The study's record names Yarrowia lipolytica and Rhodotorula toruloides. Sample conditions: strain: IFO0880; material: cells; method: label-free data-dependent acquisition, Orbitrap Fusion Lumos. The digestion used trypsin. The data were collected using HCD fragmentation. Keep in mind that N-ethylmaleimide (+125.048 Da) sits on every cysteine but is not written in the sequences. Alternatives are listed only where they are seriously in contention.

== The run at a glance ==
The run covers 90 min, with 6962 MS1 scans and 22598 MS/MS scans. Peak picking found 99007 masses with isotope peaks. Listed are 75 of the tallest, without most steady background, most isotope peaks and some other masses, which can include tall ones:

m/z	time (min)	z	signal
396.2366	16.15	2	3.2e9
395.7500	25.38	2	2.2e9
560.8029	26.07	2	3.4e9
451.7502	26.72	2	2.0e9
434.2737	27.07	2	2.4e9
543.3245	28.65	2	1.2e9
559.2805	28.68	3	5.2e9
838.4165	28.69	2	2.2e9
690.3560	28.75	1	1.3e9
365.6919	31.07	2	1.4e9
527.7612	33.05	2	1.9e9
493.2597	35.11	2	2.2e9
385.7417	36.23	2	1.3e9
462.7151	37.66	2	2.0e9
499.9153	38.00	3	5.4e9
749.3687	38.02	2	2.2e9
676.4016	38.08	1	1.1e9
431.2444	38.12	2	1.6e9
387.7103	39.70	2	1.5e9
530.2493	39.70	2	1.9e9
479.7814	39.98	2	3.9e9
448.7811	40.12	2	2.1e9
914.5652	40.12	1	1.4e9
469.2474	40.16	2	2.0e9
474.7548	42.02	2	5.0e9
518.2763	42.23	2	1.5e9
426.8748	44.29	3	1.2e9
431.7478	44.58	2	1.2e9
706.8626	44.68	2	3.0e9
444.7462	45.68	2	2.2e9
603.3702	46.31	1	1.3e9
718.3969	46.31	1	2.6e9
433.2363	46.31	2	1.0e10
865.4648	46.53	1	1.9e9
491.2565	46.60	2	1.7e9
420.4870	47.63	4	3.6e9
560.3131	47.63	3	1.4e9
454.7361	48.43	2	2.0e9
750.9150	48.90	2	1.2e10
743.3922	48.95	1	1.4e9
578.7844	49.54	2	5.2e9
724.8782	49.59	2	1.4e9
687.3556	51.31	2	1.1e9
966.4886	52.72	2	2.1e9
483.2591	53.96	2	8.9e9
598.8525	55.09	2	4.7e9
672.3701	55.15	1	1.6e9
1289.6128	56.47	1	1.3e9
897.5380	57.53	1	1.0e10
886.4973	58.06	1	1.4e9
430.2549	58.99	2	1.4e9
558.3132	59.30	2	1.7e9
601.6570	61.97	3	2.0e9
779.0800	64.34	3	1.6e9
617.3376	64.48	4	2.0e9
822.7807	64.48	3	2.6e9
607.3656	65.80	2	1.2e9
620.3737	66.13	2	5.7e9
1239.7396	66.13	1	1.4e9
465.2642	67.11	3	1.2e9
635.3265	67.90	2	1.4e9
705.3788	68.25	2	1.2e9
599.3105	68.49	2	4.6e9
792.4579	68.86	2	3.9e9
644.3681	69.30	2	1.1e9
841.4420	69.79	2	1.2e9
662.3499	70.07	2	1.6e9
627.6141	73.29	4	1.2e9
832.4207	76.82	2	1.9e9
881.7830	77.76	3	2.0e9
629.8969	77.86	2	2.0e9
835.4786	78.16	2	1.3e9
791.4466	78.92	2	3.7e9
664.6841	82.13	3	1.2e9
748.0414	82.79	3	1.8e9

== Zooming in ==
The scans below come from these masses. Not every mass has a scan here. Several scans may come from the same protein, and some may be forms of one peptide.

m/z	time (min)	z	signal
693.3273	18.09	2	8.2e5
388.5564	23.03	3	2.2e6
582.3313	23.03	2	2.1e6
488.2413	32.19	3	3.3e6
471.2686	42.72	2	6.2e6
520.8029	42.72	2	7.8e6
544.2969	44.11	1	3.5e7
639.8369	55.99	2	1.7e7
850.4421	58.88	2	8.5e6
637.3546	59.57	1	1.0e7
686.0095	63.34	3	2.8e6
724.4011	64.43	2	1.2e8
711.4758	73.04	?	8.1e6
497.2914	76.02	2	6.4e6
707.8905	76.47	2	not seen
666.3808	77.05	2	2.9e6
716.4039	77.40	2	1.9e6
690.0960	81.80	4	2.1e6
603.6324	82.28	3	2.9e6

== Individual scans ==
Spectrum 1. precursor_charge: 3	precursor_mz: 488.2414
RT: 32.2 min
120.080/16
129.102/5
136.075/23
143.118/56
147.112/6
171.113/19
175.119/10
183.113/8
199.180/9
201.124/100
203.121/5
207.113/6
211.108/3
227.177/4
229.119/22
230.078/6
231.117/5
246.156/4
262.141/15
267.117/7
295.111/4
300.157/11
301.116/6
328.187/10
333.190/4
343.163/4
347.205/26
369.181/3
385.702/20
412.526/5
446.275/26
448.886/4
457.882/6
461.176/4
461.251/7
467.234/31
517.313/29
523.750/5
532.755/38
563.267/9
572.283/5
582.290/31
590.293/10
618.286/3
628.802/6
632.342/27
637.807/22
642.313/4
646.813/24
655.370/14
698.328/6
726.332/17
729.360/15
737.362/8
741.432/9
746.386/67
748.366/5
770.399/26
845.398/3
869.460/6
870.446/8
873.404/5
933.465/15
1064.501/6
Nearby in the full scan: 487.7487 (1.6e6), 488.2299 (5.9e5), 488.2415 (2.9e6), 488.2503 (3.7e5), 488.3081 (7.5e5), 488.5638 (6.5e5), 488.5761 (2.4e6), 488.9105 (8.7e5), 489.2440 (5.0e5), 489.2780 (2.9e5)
Interpreted peaks:
147.11 y1
655.37 y6
328.19 y6(2+)
770.40 y7
385.70 y7(2+)
933.47 y8
467.23 y8(2+)
1064.50 y9
532.76 y9(2+)
582.29 y10(2+)
646.81 y11(2+)
171.11 b2
300.16 b3
129.10 y1-18
523.75 y9-18(2+)
637.81 y11-18(2+)
143.12 a2
136.08 immonium Y
Suggested sequence: GLEVMYN[Deamidated]GHTGRK
Probability correct: 0.99

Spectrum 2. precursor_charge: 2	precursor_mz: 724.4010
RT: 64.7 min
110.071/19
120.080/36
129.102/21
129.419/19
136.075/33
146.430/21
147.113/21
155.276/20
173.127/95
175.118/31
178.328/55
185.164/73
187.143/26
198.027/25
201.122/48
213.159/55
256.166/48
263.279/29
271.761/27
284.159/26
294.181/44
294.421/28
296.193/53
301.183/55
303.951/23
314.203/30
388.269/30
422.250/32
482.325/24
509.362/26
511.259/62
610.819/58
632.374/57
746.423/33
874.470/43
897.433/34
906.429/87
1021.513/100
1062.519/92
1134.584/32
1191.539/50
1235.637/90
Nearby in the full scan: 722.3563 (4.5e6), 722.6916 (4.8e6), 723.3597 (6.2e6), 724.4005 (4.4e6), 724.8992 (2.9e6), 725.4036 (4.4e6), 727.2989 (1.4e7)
Interpreted peaks:
147.11 y1
294.18 y2
632.37 y5
746.42 y6
874.47 y7
1021.51 y8
511.26 y8(2+)
1134.58 y9
1235.64 y10
213.16 b2
314.20 b3
129.10 y1-18
296.19 b3-18
185.16 a2
173.13 int. VT-28
201.12 int. VT
120.08 immonium F
Suggested sequence: IVTIM[Oxidation]QNPLQFK
Probability correct: 0.99

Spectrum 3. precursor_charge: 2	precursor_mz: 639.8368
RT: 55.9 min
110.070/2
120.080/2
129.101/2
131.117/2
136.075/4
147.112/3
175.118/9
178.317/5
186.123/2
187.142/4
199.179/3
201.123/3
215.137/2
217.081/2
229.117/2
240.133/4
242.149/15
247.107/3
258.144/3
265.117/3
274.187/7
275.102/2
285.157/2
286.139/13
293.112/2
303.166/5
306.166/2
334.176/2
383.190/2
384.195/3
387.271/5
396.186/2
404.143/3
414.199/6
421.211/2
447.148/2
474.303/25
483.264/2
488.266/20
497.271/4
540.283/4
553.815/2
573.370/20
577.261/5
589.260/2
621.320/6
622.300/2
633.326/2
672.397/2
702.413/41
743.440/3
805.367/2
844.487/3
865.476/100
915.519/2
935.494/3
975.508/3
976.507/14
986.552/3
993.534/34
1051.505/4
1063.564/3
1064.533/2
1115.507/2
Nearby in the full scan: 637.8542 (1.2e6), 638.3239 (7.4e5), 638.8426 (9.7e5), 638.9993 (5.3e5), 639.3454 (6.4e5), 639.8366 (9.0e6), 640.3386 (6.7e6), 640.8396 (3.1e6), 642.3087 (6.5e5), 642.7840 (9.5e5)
Interpreted peaks:
175.12 y1
274.19 y2
387.27 y3
474.30 y4
573.37 y5
702.41 y6
865.48 y7
993.53 y8
497.27 y8(2+)
553.82 y9(2+)
286.14 b3
414.20 b4
577.26 b5
805.37 b7
976.51 y8-17
488.27 y8-18(2+)
396.19 b4-18
258.14 a3
201.12 int. SI
229.12 int. DI
242.15 int. IQ
265.12 int. YE-28
275.10 int. YE-18
293.11 int. YE
136.08 immonium Y
Suggested sequence: GDIQYEVSIVR
Probability correct: 0.99

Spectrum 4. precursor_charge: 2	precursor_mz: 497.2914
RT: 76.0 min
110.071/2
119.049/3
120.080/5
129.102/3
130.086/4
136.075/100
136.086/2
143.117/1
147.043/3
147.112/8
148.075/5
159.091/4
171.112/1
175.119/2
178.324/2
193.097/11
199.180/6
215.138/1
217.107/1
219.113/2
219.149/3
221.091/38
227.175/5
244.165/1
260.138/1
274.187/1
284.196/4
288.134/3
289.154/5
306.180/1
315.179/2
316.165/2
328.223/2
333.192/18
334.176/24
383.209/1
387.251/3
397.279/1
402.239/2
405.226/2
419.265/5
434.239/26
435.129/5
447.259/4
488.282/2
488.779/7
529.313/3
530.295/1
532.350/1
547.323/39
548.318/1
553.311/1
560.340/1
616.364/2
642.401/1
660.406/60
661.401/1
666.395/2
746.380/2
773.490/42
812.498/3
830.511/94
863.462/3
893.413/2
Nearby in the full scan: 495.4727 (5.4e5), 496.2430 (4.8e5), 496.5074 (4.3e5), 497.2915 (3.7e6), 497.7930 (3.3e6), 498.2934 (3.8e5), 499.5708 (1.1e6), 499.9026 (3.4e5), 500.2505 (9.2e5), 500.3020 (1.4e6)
Interpreted peaks:
147.11 y1
333.19 y2
434.24 y3
547.32 y4
660.41 y5
773.49 y6
387.25 y6(2+)
830.51 y7
221.09 b2
334.18 b3
447.26 b4
560.34 b5
129.10 y1-18
130.09 y1-17
315.18 y2-18
529.31 y4-18
530.30 y4-17
642.40 y5-18
812.50 y7-18
316.17 b3-18
193.10 a2
306.18 a3
419.27 a4
532.35 a5
488.28 parent-18(2+)
488.78 parent-17(2+)
143.12 int. GL-28
171.11 int. GL
199.18 int. LL-28
215.14 int. LT
227.18 int. LL
260.14 int. TW-28
284.20 int. GLL
288.13 int. TW
328.22 int. LLT
397.28 int. GLLL
136.08 immonium Y
159.09 immonium W
Suggested sequence: YGLLLTWK
Probability correct: 0.99

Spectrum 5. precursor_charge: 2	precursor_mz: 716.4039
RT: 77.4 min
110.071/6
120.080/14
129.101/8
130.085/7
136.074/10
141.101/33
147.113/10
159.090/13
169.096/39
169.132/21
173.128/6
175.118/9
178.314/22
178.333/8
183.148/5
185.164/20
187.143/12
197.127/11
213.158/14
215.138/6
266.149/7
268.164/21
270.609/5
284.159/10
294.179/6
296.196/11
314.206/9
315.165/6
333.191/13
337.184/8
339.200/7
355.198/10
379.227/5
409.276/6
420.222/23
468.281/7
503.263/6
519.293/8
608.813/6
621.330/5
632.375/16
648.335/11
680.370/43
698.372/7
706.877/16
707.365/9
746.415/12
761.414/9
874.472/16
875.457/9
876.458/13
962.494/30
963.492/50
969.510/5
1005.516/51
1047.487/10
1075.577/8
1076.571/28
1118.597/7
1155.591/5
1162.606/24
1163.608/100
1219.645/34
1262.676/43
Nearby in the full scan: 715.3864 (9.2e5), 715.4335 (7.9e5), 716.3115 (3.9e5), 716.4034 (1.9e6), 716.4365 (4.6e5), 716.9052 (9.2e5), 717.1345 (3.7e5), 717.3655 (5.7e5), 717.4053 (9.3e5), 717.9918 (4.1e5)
Against scan 2, this peptide measures about 15.99 Da lighter. The peaks in common include that scan's b2, b3, y1, y2, y5, y6 and y7. Shifted by that mass, divided by the ion's charge: that scan's y8 to 1005.52, y8(2+) to 503.26, y9 to 1118.60, y10 to 1219.65.
Interpreted peaks:
147.11 y1
294.18 y2
632.38 y5
746.42 y6
874.47 y7
1005.52 y8
503.26 y8(2+)
1118.60 y9
1219.65 y10
213.16 b2
314.21 b3
129.10 y1-18
130.09 y1-17
296.20 b3-18
409.28 b4-18
185.16 a2
339.20 int. PLQ
120.08 immonium F
Suggested sequence: IVTIMQNPLQFK
Probability correct: 0.99

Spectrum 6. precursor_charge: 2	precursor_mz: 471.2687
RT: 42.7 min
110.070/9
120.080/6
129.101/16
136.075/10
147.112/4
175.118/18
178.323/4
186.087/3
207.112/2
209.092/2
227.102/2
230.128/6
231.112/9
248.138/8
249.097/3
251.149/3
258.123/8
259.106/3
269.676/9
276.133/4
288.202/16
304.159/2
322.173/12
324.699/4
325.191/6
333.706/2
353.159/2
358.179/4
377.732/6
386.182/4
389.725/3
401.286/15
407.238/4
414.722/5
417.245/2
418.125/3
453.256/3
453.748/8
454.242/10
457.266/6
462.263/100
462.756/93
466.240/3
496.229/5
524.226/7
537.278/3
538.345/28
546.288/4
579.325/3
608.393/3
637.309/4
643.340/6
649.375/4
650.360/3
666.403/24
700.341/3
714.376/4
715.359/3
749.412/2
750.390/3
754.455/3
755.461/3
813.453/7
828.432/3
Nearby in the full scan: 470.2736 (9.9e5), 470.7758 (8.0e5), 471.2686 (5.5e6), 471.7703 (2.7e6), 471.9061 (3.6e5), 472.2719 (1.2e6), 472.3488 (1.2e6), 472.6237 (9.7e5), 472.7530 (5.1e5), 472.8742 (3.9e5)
Interpreted peaks:
175.12 y1
288.20 y2
401.29 y3
538.35 y4
269.68 y4(2+)
666.40 y5
333.71 y5(2+)
407.24 y6(2+)
276.13 b2
649.38 y5-17
325.19 y5-17(2+)
258.12 b2-18
259.11 b2-17
386.18 b3-18
524.23 b4-17
637.31 b5-17
749.41 b6-18
750.39 b6-17
248.14 a2
462.26 parent-18(2+)
462.76 parent-17(2+)
251.15 int. HI
110.07 immonium H
120.08 immonium F
Suggested sequence: QFQHILR
Probability correct: 0.99

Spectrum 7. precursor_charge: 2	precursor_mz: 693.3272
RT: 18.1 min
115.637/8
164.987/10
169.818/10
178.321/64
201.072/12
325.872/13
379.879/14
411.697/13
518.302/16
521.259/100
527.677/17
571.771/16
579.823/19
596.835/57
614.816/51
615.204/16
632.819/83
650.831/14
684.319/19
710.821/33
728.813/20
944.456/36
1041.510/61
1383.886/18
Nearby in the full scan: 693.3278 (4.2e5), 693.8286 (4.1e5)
Interpreted peaks: none made
Suggested sequence: unknown

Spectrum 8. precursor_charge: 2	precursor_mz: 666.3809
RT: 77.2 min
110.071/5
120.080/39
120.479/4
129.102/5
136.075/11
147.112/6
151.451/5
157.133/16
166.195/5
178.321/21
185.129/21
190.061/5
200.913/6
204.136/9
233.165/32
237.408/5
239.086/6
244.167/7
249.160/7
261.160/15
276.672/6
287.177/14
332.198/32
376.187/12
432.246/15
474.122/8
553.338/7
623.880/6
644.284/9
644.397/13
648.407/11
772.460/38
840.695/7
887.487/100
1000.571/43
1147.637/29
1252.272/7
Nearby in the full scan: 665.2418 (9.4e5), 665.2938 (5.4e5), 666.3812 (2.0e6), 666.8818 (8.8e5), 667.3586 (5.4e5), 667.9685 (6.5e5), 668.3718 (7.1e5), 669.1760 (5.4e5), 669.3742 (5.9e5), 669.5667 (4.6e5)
Interpreted peaks:
147.11 y1
204.14 y2
432.25 y4
644.40 y6
772.46 y8
887.49 y9
1000.57 y10
1147.64 y11
185.13 b2
332.20 b3
129.10 y1-18
157.13 a2
233.17 int. FI-28
261.16 int. FI
376.19 int. FID
120.08 immonium F
Suggested sequence: LAFIDGALVVEGK
Probability correct: 0.99

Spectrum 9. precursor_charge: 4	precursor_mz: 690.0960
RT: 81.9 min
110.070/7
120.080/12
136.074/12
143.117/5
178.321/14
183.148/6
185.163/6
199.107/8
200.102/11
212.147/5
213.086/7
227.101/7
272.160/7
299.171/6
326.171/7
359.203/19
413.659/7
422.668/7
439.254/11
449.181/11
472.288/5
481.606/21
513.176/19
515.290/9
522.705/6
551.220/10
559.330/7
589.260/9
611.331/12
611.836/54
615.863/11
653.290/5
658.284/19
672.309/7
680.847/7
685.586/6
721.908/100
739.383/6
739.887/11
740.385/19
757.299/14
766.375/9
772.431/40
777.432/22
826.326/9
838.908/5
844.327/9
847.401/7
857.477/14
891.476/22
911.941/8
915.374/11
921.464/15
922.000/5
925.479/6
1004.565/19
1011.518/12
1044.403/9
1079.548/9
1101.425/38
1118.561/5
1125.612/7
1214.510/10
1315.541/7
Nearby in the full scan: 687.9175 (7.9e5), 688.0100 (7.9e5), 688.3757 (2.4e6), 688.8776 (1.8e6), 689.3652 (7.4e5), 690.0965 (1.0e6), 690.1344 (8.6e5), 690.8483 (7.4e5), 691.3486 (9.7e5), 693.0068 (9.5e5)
Interpreted peaks:
359.20 y3
472.29 y4
777.43 y7
891.48 y8
1004.57 y9
559.33 y10(2+)
615.86 y11(2+)
721.91 y13(2+)
481.61 y13(3+)
772.43 y14(2+)
515.29 y14(3+)
857.48 y16(2+)
922.00 y17(2+)
513.18 b4
757.30 b6
844.33 b7
422.67 b7(2+)
915.37 b8
1044.40 b9
522.71 b9(2+)
1101.43 b10
551.22 b10(2+)
1214.51 b11
1315.54 b12
658.28 b12(2+)
826.33 b7-18
413.66 b7-18(2+)
449.18 b8-18(2+)
685.59 parent-18(4+)
199.11 int. TP
213.09 int. PD
272.16 int. GIT
326.17 int. PDL
439.25 int. PDLI
589.26 int. PFSAEG
110.07 immonium H
120.08 immonium F
Suggested sequence: HEDMPFSAEGITPDLIINPHAIPSR
Probability correct: 0.99

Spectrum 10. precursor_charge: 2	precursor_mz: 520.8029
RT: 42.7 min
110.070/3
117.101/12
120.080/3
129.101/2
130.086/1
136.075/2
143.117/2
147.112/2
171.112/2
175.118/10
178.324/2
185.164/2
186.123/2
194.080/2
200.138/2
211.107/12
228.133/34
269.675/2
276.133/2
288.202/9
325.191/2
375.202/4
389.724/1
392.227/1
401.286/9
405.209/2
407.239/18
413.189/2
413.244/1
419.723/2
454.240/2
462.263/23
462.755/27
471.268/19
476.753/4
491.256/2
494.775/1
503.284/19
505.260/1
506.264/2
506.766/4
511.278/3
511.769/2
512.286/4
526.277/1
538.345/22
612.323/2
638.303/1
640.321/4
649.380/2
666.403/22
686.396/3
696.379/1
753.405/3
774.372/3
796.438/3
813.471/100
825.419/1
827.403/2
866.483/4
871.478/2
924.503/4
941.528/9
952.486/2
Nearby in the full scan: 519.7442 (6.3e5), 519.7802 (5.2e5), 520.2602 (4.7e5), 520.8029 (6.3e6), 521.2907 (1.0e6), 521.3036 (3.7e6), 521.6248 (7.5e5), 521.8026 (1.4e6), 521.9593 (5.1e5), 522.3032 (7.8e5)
Against scan 6, this peptide measures about 99.07 Da heavier. The two peak together, so the shorter may have broken off the longer in the ion source. The peaks in common include that scan's y1, y2, y3, y4, y4(2+), y5 and y6(2+). Shifted by that mass: that scan's b2 to 375.20 (b3 here).
Interpreted peaks:
175.12 y1
288.20 y2
401.29 y3
538.35 y4
269.68 y4(2+)
666.40 y5
813.47 y6
407.24 y6(2+)
941.53 y7
471.27 y7(2+)
228.13 b2
375.20 b3
640.32 b5
753.41 b6
866.48 b7
649.38 y5-17
325.19 y5-17(2+)
796.44 y6-17
924.50 y7-17
462.76 y7-17(2+)
211.11 b2-17
200.14 a2
612.32 a5
512.29 parent-17(2+)
276.13 int. QF
413.19 int. FQH
526.28 int. FQHI
110.07 immonium H
120.08 immonium F
Suggested sequence: VQFQHILR
Probability correct: 0.99

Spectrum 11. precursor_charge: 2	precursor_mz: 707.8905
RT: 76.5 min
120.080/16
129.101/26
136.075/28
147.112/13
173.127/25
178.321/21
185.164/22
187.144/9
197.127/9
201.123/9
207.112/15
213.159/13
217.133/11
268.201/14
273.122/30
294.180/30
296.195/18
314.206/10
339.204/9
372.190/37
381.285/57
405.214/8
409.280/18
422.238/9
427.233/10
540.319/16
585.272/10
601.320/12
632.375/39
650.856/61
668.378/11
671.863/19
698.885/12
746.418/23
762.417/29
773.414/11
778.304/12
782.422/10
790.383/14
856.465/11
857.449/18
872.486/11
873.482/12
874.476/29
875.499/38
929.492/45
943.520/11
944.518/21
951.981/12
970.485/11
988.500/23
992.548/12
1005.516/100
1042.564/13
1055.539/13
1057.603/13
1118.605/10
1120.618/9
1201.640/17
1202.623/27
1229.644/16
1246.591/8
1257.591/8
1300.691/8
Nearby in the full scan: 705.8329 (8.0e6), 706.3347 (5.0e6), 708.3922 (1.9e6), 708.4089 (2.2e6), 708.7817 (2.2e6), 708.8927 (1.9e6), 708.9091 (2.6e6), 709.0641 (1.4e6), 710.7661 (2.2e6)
Interpreted peaks: none made
Suggested sequence: not identified

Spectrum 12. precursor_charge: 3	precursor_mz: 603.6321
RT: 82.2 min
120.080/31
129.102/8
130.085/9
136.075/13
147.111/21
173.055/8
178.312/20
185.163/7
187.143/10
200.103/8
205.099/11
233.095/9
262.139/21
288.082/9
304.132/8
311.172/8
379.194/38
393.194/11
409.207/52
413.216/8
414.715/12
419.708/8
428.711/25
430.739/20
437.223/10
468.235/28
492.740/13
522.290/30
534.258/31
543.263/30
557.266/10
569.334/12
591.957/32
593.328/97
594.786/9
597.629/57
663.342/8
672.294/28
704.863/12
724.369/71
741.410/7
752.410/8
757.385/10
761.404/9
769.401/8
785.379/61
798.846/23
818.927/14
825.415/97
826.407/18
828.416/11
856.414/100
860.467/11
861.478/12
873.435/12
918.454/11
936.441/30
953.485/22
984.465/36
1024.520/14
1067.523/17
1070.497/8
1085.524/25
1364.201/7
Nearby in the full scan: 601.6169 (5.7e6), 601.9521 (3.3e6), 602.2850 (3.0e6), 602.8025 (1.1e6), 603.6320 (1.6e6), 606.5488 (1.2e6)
Interpreted peaks:
147.11 y1
262.14 y2
409.21 y3
522.29 y4
593.33 y5
724.37 y6
825.42 y7
413.22 y7(2+)
953.49 y8
1024.52 y9
704.86 y12(2+)
761.40 y13(2+)
818.93 y14(2+)
173.06 b2
288.08 b3
557.27 b5
672.29 b6
785.38 b7
393.19 b7(2+)
856.41 b8
428.71 b8(2+)
984.47 b9
492.74 b9(2+)
1085.52 b10
543.26 b10(2+)
129.10 y1-18
130.09 y1-17
936.44 y8-17
468.24 y8-18(2+)
752.41 y13-18(2+)
419.71 b8-18(2+)
1067.52 b10-18
534.26 b10-18(2+)
757.39 a7
828.42 a8
597.63 parent-18(3+)
200.10 int. AQ
205.10 int. TM-28
233.10 int. TM
304.13 int. TMA
120.08 immonium F
Suggested sequence: DGDLRDLAQTMAIFDK
Probability correct: 0.99

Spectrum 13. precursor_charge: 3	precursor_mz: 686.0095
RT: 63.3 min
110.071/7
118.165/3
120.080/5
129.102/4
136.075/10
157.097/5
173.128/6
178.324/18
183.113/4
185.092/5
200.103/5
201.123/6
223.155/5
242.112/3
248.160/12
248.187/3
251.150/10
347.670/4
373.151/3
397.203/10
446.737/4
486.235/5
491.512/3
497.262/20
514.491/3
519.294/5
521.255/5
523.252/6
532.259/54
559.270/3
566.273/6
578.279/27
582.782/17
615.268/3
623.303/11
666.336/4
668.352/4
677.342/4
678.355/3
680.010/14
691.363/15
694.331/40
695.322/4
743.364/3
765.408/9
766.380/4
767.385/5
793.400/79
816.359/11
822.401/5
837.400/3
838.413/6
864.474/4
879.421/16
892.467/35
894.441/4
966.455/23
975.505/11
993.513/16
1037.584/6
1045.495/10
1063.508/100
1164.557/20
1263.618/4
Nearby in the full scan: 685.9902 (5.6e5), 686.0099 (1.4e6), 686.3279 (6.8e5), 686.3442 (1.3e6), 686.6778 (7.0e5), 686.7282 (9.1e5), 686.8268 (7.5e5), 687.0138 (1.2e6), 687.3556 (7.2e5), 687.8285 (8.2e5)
Interpreted peaks:
248.16 y2
521.26 y5
578.28 y6
691.36 y7
822.40 y8
879.42 y9
966.46 y10
1063.51 y11
532.26 y11(2+)
1164.56 y12
582.78 y12(2+)
1263.62 y13
251.15 b2
566.27 b4
694.33 b6
347.67 b6(2+)
793.40 b7
397.20 b7(2+)
892.47 b8
446.74 b8(2+)
993.51 b9
497.26 b9(2+)
129.10 y1-18
1045.50 y11-18
523.25 y11-18(2+)
894.44 y18-18(2+)
975.51 b9-18
838.41 b17-18(2+)
223.16 a2
666.34 a6
765.41 a7
864.47 a8
680.01 parent-18(3+)
157.10 int. PS-28
173.13 int. VT-28
183.11 int. VT-18
185.09 int. PS
201.12 int. VT
242.11 int. PSG
373.15 int. WEG
486.24 int. IWEG
110.07 immonium H
Suggested sequence: HIWEGAVVTPSGMIGGTDTK
Probability correct: 0.99

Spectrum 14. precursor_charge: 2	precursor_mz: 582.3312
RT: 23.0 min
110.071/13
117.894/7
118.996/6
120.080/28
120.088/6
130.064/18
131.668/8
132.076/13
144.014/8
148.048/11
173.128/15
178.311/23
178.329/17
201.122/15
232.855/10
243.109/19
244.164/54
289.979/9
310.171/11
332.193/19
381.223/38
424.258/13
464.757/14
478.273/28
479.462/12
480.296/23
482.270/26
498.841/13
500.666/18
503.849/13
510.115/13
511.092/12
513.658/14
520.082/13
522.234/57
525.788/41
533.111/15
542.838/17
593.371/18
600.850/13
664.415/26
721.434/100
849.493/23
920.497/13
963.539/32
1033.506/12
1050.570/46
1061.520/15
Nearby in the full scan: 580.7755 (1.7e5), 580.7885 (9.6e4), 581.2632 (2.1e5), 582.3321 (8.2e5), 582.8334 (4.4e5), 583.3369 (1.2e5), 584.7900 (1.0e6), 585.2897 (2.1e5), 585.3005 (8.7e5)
Interpreted peaks:
244.16 y2
381.22 y3
480.30 y4
593.37 y5
664.42 y6
721.43 y7
849.49 y8
963.54 y9
482.27 y9(2+)
1050.57 y10
525.79 y10(2+)
201.12 b2
920.50 b9
173.13 a2
243.11 int. NQ
110.07 immonium H
Suggested sequence: ISNQGALVHPK
Probability correct: 0.99

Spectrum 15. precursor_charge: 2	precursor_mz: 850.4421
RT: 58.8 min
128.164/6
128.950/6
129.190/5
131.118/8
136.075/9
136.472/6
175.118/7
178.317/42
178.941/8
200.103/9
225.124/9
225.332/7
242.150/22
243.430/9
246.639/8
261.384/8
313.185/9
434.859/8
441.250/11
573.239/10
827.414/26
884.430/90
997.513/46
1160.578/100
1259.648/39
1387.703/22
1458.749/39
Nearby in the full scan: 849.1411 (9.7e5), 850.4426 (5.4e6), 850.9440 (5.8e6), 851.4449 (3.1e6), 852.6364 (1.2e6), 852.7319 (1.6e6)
Interpreted peaks:
175.12 y1
827.41 y6
884.43 y7
997.51 y8
1160.58 y9
1259.65 y10
1387.70 y11
1458.75 y12
242.15 b2
313.19 b3
441.25 b4
225.12 b2-17
200.10 int. QA
136.08 immonium Y
Suggested sequence: LQAQVYLGPTYYQR
Probability correct: 0.99

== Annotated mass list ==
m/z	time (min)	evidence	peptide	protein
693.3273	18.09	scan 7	no label	-
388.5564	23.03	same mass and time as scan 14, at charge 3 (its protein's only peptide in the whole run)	ISNQGALVHPK	Eukaryotic translation initiation factor 6 (A0A061B3S8) (rests on one peptide)
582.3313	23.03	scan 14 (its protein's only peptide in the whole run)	ISNQGALVHPK	Eukaryotic translation initiation factor 6 (A0A061B3S8) (rests on one peptide)
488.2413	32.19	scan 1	GLEVMYN[Deamidated]GHTGRK	DNA-directed RNA polymerase subunit beta (A0A0K3CF98)
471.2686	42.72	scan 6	QFQHILR	40S ribosomal protein s18 (A0A061AEQ7)
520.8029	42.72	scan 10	VQFQHILR	40S ribosomal protein s18 (A0A061AEQ7)
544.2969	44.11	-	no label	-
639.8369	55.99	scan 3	GDIQYEVSIVR	DNA-directed RNA polymerase subunit beta (A0A0K3CF98)
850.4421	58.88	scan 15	LQAQVYLGPTYYQR	DNA-directed RNA polymerase subunit beta (A0A0K3CF98)
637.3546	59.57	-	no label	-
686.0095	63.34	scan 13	HIWEGAVVTPSGMIGGTDTK	FGENESH: predicted gene_3.98 protein (A0A0K3CF28)
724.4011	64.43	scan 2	IVTIM[Oxidation]QNPLQFK	40S ribosomal protein s18 (A0A061AEQ7)
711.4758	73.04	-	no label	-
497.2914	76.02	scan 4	YGLLLTWK	FGENESH: predicted gene_3.98 protein (A0A0K3CF28)
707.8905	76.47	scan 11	no label	-
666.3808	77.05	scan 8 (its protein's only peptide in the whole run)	LAFIDGALVVEGK	Cation-transporting P-type ATPase N-terminal domain-containing protein (A0A0K3CBM8) (rests on one peptide)
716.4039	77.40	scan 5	IVTIMQNPLQFK	40S ribosomal protein s18 (A0A061AEQ7)
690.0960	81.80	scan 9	HEDMPFSAEGITPDLIINPHAIPSR	DNA-directed RNA polymerase subunit beta (A0A0K3CF98)
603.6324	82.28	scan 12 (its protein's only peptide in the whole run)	DGDLRDLAQTMAIFDK	GDP-L-fucose synthase (A0A0K3CQT2) (rests on one peptide)

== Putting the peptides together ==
- Scans 1, 3, 9 and 15: 4 peptides of DNA-directed RNA polymerase subunit beta (FGENESH: predicted gene_5.606, A0A0K3CF98). These scans cover residues 631-641, 1018-1042 and 1090-1116 of its 1254 residues.
- Scans 2, 5, 6 and 10: 3 peptides of 40S ribosomal protein s18 (FGENESH: predicted gene_2.380, A0A061AEQ7). These scans cover residues 10-17 and 70-81 of its 155 residues.
- Scans 4 and 13: 2 peptides of FGENESH: predicted gene_3.98 protein (FGENESH: predicted gene_3.98, A0A0K3CF28). These scans cover residues 490-509 and 712-719 of its 1128 residues.